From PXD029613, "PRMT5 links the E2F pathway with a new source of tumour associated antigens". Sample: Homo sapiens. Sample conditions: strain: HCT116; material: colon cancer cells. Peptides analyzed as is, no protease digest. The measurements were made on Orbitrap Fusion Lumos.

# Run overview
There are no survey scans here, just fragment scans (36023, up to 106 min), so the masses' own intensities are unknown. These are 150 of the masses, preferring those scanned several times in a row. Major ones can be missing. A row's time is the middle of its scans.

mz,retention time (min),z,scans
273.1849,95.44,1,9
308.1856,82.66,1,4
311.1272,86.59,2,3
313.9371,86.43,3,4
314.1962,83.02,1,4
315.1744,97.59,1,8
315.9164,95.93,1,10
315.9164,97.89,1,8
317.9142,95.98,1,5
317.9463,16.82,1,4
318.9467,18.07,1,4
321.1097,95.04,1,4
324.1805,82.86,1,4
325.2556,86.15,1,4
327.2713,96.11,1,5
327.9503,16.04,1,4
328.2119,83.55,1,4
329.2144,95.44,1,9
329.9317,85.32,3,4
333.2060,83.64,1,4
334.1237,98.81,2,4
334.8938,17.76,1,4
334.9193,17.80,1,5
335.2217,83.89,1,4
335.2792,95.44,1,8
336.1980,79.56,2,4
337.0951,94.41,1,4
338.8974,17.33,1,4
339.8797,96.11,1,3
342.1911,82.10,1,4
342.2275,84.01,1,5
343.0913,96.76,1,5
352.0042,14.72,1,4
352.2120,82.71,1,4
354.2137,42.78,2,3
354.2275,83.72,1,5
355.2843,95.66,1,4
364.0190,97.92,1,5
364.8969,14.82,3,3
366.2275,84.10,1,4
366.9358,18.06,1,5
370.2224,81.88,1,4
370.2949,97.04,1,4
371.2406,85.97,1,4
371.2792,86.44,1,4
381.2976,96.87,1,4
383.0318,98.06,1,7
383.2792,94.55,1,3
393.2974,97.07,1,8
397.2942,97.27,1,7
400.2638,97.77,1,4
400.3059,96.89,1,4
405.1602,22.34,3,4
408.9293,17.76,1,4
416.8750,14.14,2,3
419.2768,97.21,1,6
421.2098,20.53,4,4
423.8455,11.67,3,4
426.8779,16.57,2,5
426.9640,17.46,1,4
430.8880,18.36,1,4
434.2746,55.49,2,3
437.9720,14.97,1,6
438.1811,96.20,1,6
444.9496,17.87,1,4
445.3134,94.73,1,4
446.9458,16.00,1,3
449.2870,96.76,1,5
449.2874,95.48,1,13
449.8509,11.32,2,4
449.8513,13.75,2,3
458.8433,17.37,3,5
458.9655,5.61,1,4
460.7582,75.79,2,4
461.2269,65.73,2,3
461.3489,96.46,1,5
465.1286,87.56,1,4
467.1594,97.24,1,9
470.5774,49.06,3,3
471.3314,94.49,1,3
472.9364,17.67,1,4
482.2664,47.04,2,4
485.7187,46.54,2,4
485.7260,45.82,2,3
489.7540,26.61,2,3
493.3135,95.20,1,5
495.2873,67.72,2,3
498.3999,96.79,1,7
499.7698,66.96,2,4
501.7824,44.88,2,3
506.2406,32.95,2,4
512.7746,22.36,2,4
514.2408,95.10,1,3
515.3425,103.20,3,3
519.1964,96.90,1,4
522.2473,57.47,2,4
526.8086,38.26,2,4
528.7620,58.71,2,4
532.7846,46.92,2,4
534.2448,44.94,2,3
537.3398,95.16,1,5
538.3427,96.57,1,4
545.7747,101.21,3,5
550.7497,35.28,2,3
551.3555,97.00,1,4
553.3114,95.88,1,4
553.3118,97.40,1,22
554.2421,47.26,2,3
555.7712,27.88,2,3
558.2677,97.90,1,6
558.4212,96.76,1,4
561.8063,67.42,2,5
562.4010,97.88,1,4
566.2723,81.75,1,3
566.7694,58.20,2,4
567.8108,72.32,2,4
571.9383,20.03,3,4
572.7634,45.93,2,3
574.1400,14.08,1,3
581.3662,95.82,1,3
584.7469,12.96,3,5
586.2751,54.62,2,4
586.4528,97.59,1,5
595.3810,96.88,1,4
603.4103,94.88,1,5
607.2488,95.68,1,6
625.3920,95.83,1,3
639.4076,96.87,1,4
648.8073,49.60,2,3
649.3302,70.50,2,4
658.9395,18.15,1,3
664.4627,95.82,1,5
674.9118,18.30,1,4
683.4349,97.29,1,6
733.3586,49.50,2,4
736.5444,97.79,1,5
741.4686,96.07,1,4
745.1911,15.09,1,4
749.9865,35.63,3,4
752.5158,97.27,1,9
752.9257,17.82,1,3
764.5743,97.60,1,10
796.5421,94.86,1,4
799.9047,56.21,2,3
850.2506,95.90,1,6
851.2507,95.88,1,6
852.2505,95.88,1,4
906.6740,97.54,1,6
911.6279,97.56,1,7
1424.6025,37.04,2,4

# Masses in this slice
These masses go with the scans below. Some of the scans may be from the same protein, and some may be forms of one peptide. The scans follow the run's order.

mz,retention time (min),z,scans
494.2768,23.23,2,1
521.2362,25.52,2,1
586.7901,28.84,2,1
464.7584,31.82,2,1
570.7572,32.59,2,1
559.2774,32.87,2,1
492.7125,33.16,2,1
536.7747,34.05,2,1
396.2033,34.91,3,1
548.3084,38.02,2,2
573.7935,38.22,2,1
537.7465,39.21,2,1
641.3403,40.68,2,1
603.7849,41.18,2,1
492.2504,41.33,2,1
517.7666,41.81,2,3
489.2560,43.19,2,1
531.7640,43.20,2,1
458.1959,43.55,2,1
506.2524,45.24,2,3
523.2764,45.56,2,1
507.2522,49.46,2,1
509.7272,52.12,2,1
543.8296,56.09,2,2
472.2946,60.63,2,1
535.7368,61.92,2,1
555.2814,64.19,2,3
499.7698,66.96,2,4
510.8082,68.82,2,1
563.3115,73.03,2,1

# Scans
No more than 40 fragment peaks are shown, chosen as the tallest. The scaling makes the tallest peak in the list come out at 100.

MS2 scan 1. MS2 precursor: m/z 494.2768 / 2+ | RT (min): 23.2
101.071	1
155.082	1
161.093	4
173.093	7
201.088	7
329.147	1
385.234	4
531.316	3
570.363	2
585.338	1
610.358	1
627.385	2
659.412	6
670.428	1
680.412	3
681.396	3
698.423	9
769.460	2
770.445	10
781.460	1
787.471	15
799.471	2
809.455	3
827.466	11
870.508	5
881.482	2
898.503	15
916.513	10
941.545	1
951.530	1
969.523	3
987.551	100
Ion assignments:
161.093 → y2
531.316 → y5
659.412 → y6
787.471 → y7
916.513 → y8
201.088 → b2
329.147 → b3
585.338 → b5
698.423 → b6
827.466 → b7
898.503 → b8
769.460 → y7-18
770.445 → y7-17
385.234 → y7-18^2
680.412 → b6-18
681.396 → b6-17
809.455 → b7-18
881.482 → b8-17
173.093 → a2
670.428 → a6
799.471 → a7
870.508 → a8
987.551 → prec
101.071 → Imm-Q
Match: AEQKKLEAA
Confidence in the match: 99%
Competing matches: none close

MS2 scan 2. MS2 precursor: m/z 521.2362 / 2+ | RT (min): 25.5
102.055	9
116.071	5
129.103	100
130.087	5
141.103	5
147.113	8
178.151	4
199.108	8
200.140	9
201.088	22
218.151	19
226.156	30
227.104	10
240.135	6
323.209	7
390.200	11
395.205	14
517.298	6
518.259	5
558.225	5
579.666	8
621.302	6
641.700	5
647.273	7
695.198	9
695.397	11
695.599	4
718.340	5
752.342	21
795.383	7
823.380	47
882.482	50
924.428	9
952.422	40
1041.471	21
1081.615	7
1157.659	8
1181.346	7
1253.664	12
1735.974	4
Ion assignments:
647.273 → y6
395.205 → b3
621.302 → b5
752.342 → b6
823.380 → b7
952.422 → b8
201.088 → y2-18
240.135 → b2-18
795.383 → a7
924.428 → a8
1041.471 → prec
558.225 → PEMAE internal
102.055 → Imm-E
Match: KEHPEMAEA
Confidence in the match: 99%
Competing matches: none close

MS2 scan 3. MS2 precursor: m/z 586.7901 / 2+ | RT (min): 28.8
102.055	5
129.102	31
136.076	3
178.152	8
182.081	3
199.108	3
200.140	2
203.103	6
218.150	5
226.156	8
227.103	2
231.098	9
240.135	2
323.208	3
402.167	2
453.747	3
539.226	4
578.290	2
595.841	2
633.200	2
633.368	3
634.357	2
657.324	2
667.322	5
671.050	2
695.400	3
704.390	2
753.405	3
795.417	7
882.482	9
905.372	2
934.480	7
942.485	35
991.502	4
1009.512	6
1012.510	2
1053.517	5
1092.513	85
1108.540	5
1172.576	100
Ion assignments:
182.081 → y1
402.167 → y3
539.226 → y4
667.322 → y5
795.417 → y6
942.485 → y7
231.098 → b2
634.357 → b5
934.480 → b7
991.502 → b8
1053.517 → y8-18
753.405 → b6-18
203.103 → a2
1172.576 → prec
102.055 → Imm-E
136.076 → Imm-Y
Match: TEFKKHYGY
Confidence in the match: 99%
Competing matches: none close

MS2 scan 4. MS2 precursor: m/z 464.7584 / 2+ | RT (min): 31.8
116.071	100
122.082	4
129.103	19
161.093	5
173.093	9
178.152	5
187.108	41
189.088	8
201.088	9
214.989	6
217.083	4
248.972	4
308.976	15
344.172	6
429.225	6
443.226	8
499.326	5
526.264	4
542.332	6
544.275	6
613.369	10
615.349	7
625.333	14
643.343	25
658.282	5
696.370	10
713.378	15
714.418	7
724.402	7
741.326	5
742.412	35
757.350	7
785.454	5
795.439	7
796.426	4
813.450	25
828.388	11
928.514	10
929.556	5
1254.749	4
Ion assignments:
116.071 → y1
187.108 → y2
201.088 → b2
443.226 → b4
544.275 → b5
643.343 → b6
742.412 → b7
813.450 → b8
526.264 → b5-18
625.333 → b6-18
724.402 → b7-18
795.439 → b8-18
796.426 → b8-17
173.093 → a2
615.349 → a6
714.418 → a7
785.454 → a8
928.514 → prec
Match: AENKTVVAP
Confidence in the match: 99%
Competing matches: none close

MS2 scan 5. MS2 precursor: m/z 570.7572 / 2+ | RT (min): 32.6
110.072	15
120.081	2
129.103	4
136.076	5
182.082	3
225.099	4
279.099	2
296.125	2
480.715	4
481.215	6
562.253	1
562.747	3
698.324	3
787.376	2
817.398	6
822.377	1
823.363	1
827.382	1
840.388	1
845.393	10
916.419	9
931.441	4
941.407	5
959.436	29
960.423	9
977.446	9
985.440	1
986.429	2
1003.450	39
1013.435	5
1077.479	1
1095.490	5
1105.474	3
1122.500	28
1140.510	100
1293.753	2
Ion assignments:
182.082 → y1
296.125 → y2
787.376 → y6
916.419 → y7
1003.450 → y8
225.099 → b2
698.324 → b6
845.393 → b7
959.436 → b8
279.099 → y2-17
985.440 → y8-18
986.429 → y8-17
827.382 → b7-18
817.398 → a7
931.441 → a8
1140.510 → prec
110.072 → Imm-H
120.081 → Imm-F
136.076 → Imm-Y
Match: HSERTSFNY
Confidence in the match: 99%
Competing matches: none close

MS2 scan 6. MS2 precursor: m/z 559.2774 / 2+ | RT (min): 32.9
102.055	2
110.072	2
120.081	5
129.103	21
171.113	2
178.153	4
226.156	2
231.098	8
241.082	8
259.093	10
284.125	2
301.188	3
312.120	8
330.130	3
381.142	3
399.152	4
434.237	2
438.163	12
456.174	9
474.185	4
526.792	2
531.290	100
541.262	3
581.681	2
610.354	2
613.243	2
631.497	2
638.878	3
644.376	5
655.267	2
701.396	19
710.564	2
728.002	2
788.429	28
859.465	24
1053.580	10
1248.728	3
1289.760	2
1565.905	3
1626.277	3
Ion assignments:
434.237 → y4
531.290 → y5
644.376 → y6
701.396 → y7
788.429 → y8
859.465 → y9
259.093 → b2
330.130 → b3
474.185 → b5
241.082 → b2-18
312.120 → b3-18
399.152 → b4-18
456.174 → b5-18
102.055 → a1
231.098 → a2
171.113 → GI internal
Match: EEASGIPSRTA
Confidence in the match: 99%
Competing matches: none close

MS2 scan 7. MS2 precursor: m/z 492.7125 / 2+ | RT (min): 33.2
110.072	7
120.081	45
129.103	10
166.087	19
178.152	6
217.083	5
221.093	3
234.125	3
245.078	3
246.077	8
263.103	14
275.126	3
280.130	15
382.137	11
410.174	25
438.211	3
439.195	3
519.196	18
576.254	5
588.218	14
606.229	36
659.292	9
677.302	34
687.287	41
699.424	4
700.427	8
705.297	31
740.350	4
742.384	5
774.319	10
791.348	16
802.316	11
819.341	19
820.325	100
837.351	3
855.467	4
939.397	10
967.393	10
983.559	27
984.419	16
Ion assignments:
166.087 → y1
280.130 → y2
740.350 → y6
245.078 → b2
382.137 → b3
519.196 → b4
606.229 → b5
705.297 → b6
819.341 → b7
410.174 → b7^2
263.103 → y2-17
588.218 → b5-18
687.287 → b6-18
802.316 → b7-17
217.083 → a2
677.302 → a6
791.348 → a7
984.419 → prec
275.126 → HH internal
438.211 → HSVN internal
110.072 → Imm-H
120.081 → Imm-F
Match: DEHHSVNF
Confidence in the match: 99%
Competing matches: none close

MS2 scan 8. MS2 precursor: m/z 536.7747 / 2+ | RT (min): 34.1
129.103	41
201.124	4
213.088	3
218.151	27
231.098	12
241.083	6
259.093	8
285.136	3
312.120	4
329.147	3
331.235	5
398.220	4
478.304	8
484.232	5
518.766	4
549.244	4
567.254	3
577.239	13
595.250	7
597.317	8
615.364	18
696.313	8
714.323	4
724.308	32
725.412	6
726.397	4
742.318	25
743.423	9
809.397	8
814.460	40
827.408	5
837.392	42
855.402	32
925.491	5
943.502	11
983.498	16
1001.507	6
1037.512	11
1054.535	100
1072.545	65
Ion assignments:
218.151 → y2
331.235 → y3
478.304 → y4
615.364 → y5
743.423 → y6
814.460 → y7
943.502 → y8
259.093 → b2
595.250 → b5
742.318 → b6
855.402 → b7
983.498 → b8
201.124 → y2-17
726.397 → y6-17
925.491 → y8-18
241.083 → b2-18
312.120 → b3-18
577.239 → b5-18
724.308 → b6-18
837.392 → b7-18
231.098 → a2
567.254 → a5
714.323 → a6
827.408 → a7
1072.545 → prec
285.136 → HF internal
329.147 → EAQ internal
398.220 → HFI internal
484.232 → AQHF internal
Match: EEAQHFIKA
Confidence in the match: 99%
Competing matches: none close

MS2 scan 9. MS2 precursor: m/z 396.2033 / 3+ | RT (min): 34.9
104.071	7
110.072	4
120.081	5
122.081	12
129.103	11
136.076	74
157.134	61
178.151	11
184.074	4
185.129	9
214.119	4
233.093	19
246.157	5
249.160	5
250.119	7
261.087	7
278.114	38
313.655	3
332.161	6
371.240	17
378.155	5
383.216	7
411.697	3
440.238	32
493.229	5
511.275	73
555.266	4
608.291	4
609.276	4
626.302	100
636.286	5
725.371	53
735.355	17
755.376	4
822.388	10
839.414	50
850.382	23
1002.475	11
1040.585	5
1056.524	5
Ion assignments:
246.157 → y2
383.216 → y3
440.238 → y4
511.275 → y5
626.302 → y6
313.655 → y6^2
725.371 → y7
839.414 → y8
1002.475 → y9
185.129 → b2
608.291 → y6-18
609.276 → y6-17
822.388 → y8-17
411.697 → y8-17^2
493.229 → y9-17^2
157.134 → a2
214.119 → NV internal
250.119 → YN-28 internal
278.114 → YN internal
110.072 → Imm-H
136.076 → Imm-Y
Match: ALYNVDAGHRA
Confidence in the match: 99%
Competing matches: none close

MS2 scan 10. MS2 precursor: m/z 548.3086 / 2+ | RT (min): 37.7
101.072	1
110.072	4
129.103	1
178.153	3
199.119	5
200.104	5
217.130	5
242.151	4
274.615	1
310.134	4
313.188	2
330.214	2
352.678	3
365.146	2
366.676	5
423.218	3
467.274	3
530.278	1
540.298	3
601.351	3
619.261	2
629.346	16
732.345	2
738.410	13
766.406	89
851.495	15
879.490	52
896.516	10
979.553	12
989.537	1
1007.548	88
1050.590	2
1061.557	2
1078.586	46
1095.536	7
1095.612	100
Ion assignments:
217.130 → y2
330.214 → y3
467.274 → y4
530.278 → b4
629.346 → b5
766.406 → b6
879.490 → b7
1007.548 → b8
199.119 → y2-18
200.104 → y2-17
313.188 → y3-17
989.537 → b8-18
601.351 → a5
738.410 → a6
851.495 → a7
979.553 → a8
1095.612 → prec
242.151 → IQ internal
101.072 → Imm-Q
110.072 → Imm-H
Match: MREIVHIQA-(amid)
Confidence in the match: 50%
Competing matches: MREIVHLQA-(amid) [50%]
Leucine and isoleucine cannot be told apart here.

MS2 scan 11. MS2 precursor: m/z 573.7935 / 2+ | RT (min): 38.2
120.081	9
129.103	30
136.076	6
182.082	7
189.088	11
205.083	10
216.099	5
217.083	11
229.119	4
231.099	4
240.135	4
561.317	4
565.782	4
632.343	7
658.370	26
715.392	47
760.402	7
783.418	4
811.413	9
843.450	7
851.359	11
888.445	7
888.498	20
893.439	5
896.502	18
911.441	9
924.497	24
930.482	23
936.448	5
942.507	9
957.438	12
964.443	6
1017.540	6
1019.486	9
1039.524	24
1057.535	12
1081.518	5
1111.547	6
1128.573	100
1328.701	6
Ion assignments:
205.083 → y2
632.343 → y5
760.402 → y6
888.498 → y7
1017.540 → y8
942.507 → b7
1057.535 → b8
811.413 → b6-18
924.497 → b7-18
1039.524 → b8-18
231.099 → a2
Match: EEKQKWLDA
Confidence in the match: 99%
Competing matches: none close

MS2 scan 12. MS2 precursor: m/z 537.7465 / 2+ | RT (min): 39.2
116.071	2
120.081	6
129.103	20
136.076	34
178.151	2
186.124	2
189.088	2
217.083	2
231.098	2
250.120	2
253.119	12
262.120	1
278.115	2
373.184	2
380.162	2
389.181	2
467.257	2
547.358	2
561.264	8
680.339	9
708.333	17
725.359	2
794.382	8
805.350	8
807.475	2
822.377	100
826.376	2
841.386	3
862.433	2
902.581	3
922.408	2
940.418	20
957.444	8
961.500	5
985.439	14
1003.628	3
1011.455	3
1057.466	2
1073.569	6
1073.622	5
Ion assignments:
253.119 → y2
217.083 → b2
373.184 → b3
561.264 → b5
708.333 → b6
822.377 → b7
985.439 → b8
841.386 → y7-17
805.350 → b7-17
189.088 → a2
680.339 → a6
794.382 → a7
957.444 → a8
250.120 → NY-28 internal
262.120 → FN internal
278.115 → NY internal
120.081 → Imm-F
136.076 → Imm-Y
Match: SERTSFNYA
Confidence in the match: 99%
Competing matches: none close

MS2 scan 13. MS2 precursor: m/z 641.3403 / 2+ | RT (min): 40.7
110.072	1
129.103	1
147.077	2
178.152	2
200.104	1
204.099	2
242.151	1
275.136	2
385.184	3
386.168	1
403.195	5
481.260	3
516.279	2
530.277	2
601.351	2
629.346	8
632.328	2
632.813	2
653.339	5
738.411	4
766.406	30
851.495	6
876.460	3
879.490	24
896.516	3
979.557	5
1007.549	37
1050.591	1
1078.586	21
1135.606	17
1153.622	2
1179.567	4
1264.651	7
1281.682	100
Ion assignments:
147.077 → y1
204.099 → y2
275.136 → y3
403.195 → y4
516.279 → y5
653.339 → y6
530.277 → b4
629.346 → b5
766.406 → b6
879.490 → b7
1007.549 → b8
1078.586 → b9
1135.606 → b10
385.184 → y4-18
386.168 → y4-17
601.351 → a5
738.411 → a6
851.495 → a7
979.557 → a8
1050.591 → a9
1281.682 → prec
200.104 → QA internal
242.151 → IQ internal
110.072 → Imm-H
Match: MREIVHIQAGQ
Confidence in the match: 50%
Competing matches: MREIVHLQAGQ [50%]
Leucine and isoleucine cannot be told apart here.

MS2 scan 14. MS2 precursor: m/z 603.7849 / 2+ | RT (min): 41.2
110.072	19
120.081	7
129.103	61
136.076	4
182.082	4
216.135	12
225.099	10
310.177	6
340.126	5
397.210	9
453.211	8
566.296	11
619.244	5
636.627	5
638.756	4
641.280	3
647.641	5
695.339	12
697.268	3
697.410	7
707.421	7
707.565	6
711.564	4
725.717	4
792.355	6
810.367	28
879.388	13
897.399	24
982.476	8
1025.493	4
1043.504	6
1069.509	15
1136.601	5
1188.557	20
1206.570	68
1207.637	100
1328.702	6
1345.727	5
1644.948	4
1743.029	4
Ion assignments:
182.082 → y1
310.177 → y2
397.210 → y3
641.280 → y5
982.476 → y8
1069.509 → y9
225.099 → b2
340.126 → b3
453.211 → b4
566.296 → b5
695.339 → b6
810.367 → b7
897.399 → b8
1025.493 → b9
792.355 → b7-18
879.388 → b8-18
1206.570 → prec
110.072 → Imm-H
136.076 → Imm-Y
Match: HSDLLEDSKY
Confidence in the match: 99%
Competing matches: none close

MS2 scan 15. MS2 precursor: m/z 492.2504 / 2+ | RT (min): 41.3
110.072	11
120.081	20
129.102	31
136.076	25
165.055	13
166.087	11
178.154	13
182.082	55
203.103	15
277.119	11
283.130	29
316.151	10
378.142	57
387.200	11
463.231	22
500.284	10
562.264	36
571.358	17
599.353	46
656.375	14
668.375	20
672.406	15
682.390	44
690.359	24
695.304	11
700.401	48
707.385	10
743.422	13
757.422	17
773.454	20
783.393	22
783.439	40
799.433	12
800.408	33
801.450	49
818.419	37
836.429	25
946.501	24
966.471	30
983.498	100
Ion assignments:
166.087 → y1
743.422 → y6
378.142 → b3
562.264 → b5
690.359 → b6
818.419 → b7
277.119 → y2-17
800.408 → b7-18
983.498 → prec
110.072 → Imm-H
120.081 → Imm-F
Match: (pyro)-QEHIAKQF
Confidence in the match: 99%
Competing matches: none close

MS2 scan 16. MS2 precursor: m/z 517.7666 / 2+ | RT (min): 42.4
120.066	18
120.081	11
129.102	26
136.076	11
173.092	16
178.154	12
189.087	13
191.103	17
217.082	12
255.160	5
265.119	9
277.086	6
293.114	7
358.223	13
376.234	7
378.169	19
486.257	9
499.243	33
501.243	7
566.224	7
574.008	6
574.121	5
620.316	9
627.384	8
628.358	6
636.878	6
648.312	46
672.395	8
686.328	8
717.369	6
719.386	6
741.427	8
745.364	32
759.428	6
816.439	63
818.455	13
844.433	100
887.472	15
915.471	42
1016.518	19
Ion assignments:
120.066 → y1
191.103 → y2
818.455 → y7
217.082 → b2
501.243 → b4
648.312 → b5
745.364 → b6
844.433 → b7
915.471 → b8
173.092 → y2-18
189.087 → a2
620.316 → a5
717.369 → a6
816.439 → a7
887.472 → a8
120.081 → Imm-F
Match: SEQRFPVAT
Confidence in the match: 99%
Competing matches: none close

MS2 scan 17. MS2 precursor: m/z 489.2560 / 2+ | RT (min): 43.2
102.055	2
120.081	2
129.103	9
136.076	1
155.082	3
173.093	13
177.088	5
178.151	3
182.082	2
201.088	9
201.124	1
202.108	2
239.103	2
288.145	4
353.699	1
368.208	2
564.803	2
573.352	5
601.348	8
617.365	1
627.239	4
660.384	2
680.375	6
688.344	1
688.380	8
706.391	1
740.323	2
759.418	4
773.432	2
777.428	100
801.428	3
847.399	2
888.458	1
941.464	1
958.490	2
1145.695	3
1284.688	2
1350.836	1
Ion assignments:
177.088 → y2
680.375 → y6
777.428 → y7
201.088 → b2
688.344 → b6
801.428 → b7
888.458 → b8
759.418 → y7-18
173.093 → a2
773.432 → a7
201.124 → IS internal
601.348 → PSRFI internal
688.380 → PSRFIS internal
102.055 → Imm-E
120.081 → Imm-F
Match: AEPSRFISA
Confidence in the match: 99%
Competing matches: none close

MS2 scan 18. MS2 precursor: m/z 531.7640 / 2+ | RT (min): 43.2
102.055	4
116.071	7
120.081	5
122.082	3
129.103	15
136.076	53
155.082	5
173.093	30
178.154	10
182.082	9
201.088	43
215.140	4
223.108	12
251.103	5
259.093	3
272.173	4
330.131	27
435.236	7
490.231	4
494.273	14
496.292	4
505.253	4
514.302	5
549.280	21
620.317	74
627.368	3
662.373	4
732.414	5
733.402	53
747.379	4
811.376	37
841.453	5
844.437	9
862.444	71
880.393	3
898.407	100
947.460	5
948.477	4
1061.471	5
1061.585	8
Ion assignments:
116.071 → y1
272.173 → y2
435.236 → y3
549.280 → y4
620.317 → y5
733.402 → y6
862.444 → y7
201.088 → b2
330.131 → b3
947.460 → b8
844.437 → y7-18
173.093 → a2
259.093 → EE internal
505.253 → ANYR internal
102.055 → Imm-E
136.076 → Imm-Y
Match: AEEIANYRP
Confidence in the match: 99%
Competing matches: none close

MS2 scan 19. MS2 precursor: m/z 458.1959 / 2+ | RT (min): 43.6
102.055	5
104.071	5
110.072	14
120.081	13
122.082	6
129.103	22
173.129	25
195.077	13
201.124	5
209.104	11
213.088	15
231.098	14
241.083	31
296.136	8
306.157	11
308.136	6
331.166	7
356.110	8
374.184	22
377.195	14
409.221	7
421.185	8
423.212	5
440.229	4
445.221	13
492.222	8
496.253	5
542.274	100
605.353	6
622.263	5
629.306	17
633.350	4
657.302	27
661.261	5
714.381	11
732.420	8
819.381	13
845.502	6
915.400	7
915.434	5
Ion assignments:
374.184 → y3
445.221 → y4
542.274 → y5
657.302 → y6
241.083 → b2-18
356.110 → b3-18
661.261 → b6-18
102.055 → a1
231.098 → a2
209.104 → AH internal
213.088 → DP internal
306.157 → PAH internal
377.195 → PAHA internal
421.185 → DPAH internal
110.072 → Imm-H
120.081 → Imm-F
Match: EEDPAHAF
Confidence in the match: 99%
Competing matches: none close

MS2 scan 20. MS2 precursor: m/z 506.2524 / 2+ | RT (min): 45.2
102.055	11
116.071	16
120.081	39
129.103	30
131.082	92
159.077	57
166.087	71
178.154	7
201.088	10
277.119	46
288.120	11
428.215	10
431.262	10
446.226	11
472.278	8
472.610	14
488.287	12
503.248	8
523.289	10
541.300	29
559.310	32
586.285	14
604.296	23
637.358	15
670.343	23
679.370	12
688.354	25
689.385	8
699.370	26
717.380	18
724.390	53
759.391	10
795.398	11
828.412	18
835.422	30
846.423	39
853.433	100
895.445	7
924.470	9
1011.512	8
Ion assignments:
166.087 → y1
637.358 → y5
724.390 → y6
853.433 → y7
924.470 → y8
159.077 → b2
288.120 → b3
503.248 → b5
604.296 → b6
717.380 → b7
846.423 → b8
277.119 → y2-18
835.422 → y7-18
586.285 → b6-18
699.370 → b7-18
828.412 → b8-18
131.082 → a2
689.385 → a7
201.088 → AE internal
446.226 → ESKT internal
472.278 → KTIE internal
102.055 → Imm-E
120.081 → Imm-F
Match: SAESKTIEF
Confidence in the match: 99%
Competing matches: none close

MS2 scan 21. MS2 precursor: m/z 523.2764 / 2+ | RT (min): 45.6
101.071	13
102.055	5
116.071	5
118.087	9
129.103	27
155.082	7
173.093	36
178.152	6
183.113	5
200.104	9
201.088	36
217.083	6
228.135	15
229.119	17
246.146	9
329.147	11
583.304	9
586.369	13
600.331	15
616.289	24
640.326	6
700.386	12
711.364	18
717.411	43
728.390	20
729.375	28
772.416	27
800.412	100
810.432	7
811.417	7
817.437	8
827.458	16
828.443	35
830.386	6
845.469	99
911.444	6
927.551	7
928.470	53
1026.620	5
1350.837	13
Ion assignments:
118.087 → y1
246.146 → y2
586.369 → y5
717.411 → y6
845.469 → y7
201.088 → b2
329.147 → b3
616.289 → b5
729.375 → b6
800.412 → b7
928.470 → b8
228.135 → y2-18
229.119 → y2-17
700.386 → y6-17
828.443 → y7-17
711.364 → b6-18
911.444 → b8-17
173.093 → a2
772.416 → a7
200.104 → AQ internal
101.071 → Imm-Q
102.055 → Imm-E
Match: AEQMRLAQV
Confidence in the match: 99%
Competing matches: none close

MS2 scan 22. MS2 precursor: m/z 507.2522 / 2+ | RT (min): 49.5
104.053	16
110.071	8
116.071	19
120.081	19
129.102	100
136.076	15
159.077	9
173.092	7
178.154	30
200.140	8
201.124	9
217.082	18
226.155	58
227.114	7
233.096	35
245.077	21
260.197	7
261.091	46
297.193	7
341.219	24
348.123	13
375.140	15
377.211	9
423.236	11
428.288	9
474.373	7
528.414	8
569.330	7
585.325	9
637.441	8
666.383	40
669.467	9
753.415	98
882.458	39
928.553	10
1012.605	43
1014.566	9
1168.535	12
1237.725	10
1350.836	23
Ion assignments:
116.071 → y1
341.219 → y3
569.330 → y5
666.383 → y6
753.415 → y7
377.211 → y7^2
882.458 → y8
261.091 → b2
348.123 → b3
226.155 → y2-18
233.096 → a2
217.082 → ES internal
104.053 → Imm-M
Match: MESPDLPKP
Confidence in the match: 99%
Competing matches: none close

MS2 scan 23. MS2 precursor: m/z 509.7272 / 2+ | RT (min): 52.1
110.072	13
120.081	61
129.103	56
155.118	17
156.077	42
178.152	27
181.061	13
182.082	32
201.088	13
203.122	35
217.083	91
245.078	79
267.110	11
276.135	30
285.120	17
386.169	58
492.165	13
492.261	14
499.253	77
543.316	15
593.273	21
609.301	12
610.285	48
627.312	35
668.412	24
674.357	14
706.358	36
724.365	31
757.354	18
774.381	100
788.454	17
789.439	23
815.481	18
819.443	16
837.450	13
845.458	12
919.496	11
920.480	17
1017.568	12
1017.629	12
Ion assignments:
156.077 → y1
285.120 → y2
386.169 → y3
499.253 → y4
627.312 → y5
774.381 → y6
245.078 → b2
267.110 → y2-18
609.301 → y5-18
610.285 → y5-17
757.354 → y6-17
217.083 → a2
276.135 → FQ internal
110.072 → Imm-H
120.081 → Imm-F
Match: DEFQITEH
Confidence in the match: 99%
Competing matches: none close

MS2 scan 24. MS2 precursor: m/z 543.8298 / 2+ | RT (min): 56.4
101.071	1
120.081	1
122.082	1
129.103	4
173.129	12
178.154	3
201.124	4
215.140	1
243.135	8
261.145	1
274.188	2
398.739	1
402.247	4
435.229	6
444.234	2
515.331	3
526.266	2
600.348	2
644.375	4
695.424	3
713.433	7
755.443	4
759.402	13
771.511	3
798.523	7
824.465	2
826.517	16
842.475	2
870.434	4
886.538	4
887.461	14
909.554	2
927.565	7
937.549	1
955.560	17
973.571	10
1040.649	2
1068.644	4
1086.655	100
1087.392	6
Ion assignments:
261.145 → y2
771.511 → y6
886.538 → y7
201.124 → b2
600.348 → b5
713.433 → b6
826.517 → b7
955.560 → b8
243.135 → y2-18
695.424 → b6-18
937.549 → b8-18
173.129 → a2
798.523 → a7
927.565 → a8
1086.655 → prec
Match: SLDRKLLEL
Confidence in the match: 99%
Competing matches: none close
Probably co-isolated: SLQDEIQRV [z=2] - y2 274.188, y3 402.247, y4 515.331, y5 644.375, y6 759.402, y7 887.461

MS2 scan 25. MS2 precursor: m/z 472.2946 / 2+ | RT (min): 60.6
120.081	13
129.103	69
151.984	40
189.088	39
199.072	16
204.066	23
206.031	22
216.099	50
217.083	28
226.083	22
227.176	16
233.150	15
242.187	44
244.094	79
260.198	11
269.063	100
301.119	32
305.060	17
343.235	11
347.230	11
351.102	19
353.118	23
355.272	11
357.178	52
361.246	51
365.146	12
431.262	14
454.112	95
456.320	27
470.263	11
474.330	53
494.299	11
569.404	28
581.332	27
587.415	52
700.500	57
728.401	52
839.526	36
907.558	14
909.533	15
Ion assignments:
233.150 → y2
361.246 → y3
474.330 → y4
587.415 → y5
700.500 → y6
244.094 → b2
357.178 → b3
470.263 → b4
343.235 → y3-18
456.320 → y4-18
569.404 → y5-18
226.083 → b2-18
216.099 → a2
355.272 → ILK internal
Match: NELILKTL
Confidence in the match: 98%
Competing matches: none close
Probably co-isolated: SEFSFSKL [z=2] - b2 217.083, y2 260.198, y3 347.230, y4 494.299, y5 581.332, y6 728.401

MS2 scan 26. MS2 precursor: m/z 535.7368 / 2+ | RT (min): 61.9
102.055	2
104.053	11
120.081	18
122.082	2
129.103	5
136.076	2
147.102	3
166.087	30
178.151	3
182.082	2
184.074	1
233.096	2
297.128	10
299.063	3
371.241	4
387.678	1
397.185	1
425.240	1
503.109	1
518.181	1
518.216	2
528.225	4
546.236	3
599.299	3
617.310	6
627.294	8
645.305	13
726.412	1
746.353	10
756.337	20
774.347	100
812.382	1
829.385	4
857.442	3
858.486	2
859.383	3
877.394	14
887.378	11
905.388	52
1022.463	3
Ion assignments:
166.087 → y1
297.128 → y2
812.382 → y6
546.236 → b4
645.305 → b5
774.347 → b6
387.678 → b6^2
905.388 → b7
397.185 → b3-18
528.225 → b4-18
627.294 → b5-18
756.337 → b6-18
887.378 → b7-18
102.055 → a1
617.310 → a5
746.353 → a6
877.394 → a7
104.053 → Imm-M
120.081 → Imm-F
Match: EERMVEMF
Confidence in the match: 99%
Competing matches: none close

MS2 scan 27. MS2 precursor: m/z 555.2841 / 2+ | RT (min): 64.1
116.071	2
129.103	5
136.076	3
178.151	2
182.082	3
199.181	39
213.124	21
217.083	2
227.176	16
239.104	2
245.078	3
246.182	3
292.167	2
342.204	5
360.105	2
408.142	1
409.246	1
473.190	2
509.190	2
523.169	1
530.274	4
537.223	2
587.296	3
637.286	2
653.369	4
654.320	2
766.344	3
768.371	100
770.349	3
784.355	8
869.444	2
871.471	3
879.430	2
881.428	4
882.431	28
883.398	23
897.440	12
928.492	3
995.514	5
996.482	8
Ion assignments:
182.082 → y1
239.104 → y2
768.371 → y6
883.398 → y7
996.482 → y8
227.176 → b2
342.204 → b3
871.471 → b7
928.492 → b8
199.181 → a2
530.274 → PRFE internal
587.296 → PRFEG internal
136.076 → Imm-Y
Match: LLDPRFEGY
Confidence in the match: 99%
Competing matches: none close

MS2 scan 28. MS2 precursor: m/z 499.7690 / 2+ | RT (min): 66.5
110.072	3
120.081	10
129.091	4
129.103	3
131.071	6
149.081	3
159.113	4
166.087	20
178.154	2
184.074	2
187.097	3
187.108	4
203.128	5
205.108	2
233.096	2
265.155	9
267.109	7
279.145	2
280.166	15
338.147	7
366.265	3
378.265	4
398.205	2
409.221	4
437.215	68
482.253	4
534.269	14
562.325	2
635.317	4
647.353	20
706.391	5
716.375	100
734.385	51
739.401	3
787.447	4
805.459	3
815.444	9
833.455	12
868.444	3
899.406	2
Ion assignments:
166.087 → y1
265.155 → y2
562.325 → y5
267.109 → b2
338.147 → b3
437.215 → b4
534.269 → b5
647.353 → b6
734.385 → b7
833.455 → b8
716.375 → b7-18
815.444 → b8-18
409.221 → a4
706.391 → a7
805.459 → a8
159.113 → SV-28 internal
187.108 → SV internal
110.072 → Imm-H
120.081 → Imm-F
Match: HEAVPLSVF
Confidence in the match: 99%
Competing matches: none close

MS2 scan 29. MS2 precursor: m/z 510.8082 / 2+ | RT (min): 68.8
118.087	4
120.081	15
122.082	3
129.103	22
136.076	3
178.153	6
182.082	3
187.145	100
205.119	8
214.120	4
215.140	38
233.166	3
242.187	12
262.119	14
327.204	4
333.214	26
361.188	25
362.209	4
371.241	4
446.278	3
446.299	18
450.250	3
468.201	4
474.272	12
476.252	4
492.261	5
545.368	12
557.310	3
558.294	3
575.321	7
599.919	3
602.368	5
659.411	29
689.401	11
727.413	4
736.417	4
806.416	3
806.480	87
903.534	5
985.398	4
Ion assignments:
118.087 → y1
205.119 → y2
333.214 → y3
446.299 → y4
545.368 → y5
659.411 → y6
806.480 → y7
215.140 → b2
362.209 → b3
476.252 → b4
575.321 → b5
903.534 → b8
557.310 → b5-18
558.294 → b5-17
187.145 → a2
214.120 → NV internal
242.187 → IK internal
262.119 → FN internal
327.204 → NVI internal
361.188 → FNV internal
474.272 → LFNV internal
120.081 → Imm-F
Match: TLFNVIKSV
Confidence in the match: 99%
Competing matches: none close

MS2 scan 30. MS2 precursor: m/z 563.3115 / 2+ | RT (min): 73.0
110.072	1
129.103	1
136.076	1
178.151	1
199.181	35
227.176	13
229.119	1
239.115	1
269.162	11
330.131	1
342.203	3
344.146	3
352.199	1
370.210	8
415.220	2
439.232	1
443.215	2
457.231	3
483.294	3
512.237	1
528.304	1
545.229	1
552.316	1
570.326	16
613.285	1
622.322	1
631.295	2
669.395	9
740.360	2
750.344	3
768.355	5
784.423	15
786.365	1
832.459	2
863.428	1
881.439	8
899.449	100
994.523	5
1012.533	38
Ion assignments:
269.162 → y2
370.210 → y3
483.294 → y4
570.326 → y5
669.395 → y6
784.423 → y7
899.449 → y8
1012.533 → y9
227.176 → b2
342.203 → b3
457.231 → b4
994.523 → b9
352.199 → y3-18
552.316 → y5-18
881.439 → y8-18
199.181 → a2
229.119 → LD internal
239.115 → TH internal
330.131 → DDV internal
344.146 → LDD internal
415.220 → DVSL internal
439.232 → SLTH internal
443.215 → LDDV internal
110.072 → Imm-H
Match: ILDDVSLTHL
Confidence in the match: 99%
Competing matches: none close

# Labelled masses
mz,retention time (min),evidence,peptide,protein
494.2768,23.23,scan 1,AEQKKLEAA,NQO1
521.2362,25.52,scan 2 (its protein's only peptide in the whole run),KEHPEMAEA,ZSCAN25 (rests on one peptide)
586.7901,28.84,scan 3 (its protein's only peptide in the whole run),TEFKKHYGY,ANXA3 (rests on one peptide)
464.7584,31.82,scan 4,AENKTVVAP,COLGALT1
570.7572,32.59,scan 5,HSERTSFNY,NQO1
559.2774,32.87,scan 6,EEASGIPSRTA,PPAN
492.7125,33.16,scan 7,DEHHSVNF,RIF1
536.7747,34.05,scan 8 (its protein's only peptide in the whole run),EEAQHFIKA,TEPSIN (rests on one peptide)
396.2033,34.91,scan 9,ALYNVDAGHRA,PHB1
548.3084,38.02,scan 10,MREIVHIQA-(amid) (I or L uncertain),TUBB (or a close relative)
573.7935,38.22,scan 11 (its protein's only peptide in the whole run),EEKQKWLDA,PREX1 (rests on one peptide)
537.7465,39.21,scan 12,SERTSFNYA,NQO1
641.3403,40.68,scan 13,MREIVHIQAGQ (I or L uncertain),TUBB (or a close relative)
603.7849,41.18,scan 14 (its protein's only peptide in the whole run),HSDLLEDSKY,NAT1 (rests on one peptide)
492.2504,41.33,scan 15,(pyro)-QEHIAKQF,ITPR3
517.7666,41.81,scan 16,SEQRFPVAT,RIF1
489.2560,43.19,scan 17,AEPSRFISA,COLGALT1
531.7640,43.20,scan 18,AEEIANYRP,SPTBN1
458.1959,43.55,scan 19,EEDPAHAF,SIK2
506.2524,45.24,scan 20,SAESKTIEF,RANBP2
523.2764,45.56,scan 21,AEQMRLAQV,UBAP2
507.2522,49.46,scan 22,MESPDLPKP,CDK18
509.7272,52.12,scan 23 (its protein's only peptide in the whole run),DEFQITEH,CACNA1A (rests on one peptide)
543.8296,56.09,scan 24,SLDRKLLEL,COPS5
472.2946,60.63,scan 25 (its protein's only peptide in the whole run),NELILKTL,UCK2 (rests on one peptide)
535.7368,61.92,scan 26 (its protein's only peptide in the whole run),EERMVEMF,SPC25 (rests on one peptide)
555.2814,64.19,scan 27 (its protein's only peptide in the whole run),LLDPRFEGY,NUDCD1 (rests on one peptide)
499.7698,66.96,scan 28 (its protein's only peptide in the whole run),HEAVPLSVF,TPGS1 (rests on one peptide)
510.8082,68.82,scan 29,TLFNVIKSV,ITPR3
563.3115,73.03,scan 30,ILDDVSLTHL,PHB1

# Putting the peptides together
- Scans 1, 5 and 12: 3 peptides of NAD(P)H dehydrogenase [quinone] 1 (NQO1, P15559). These scans cover residues 12-21 and 87-95 of its 274 residues.
- Scans 4 and 17: 2 peptides of Procollagen galactosyltransferase 1 (COLGALT1, Q8NBJ5). These scans cover residues 182-190 and 322-330 of its 622 residues.
- Scans 7 and 16: 2 peptides of Telomere-associated protein RIF1 (RIF1, Q5UIP0). These scans cover residues 692-700 and 1789-1796 of its 2472 residues.
- Scans 9 and 30: 2 peptides of Prohibitin 1 (PHB1, P35232). These scans cover residues 26-36 and 164-173 of its 272 residues.
- Scans 10 and 13: 2 peptides of Tubulin beta chain (TUBB, P07437). These scans cover residues 1-11 of its 444 residues. Each could also come from a close relative.
- Scans 15 and 29: 2 peptides of Inositol 1,4,5-trisphosphate-gated calcium channel ITPR3 (ITPR3, Q14573). These scans cover residues 571-578 and 2354-2362 of its 2671 residues.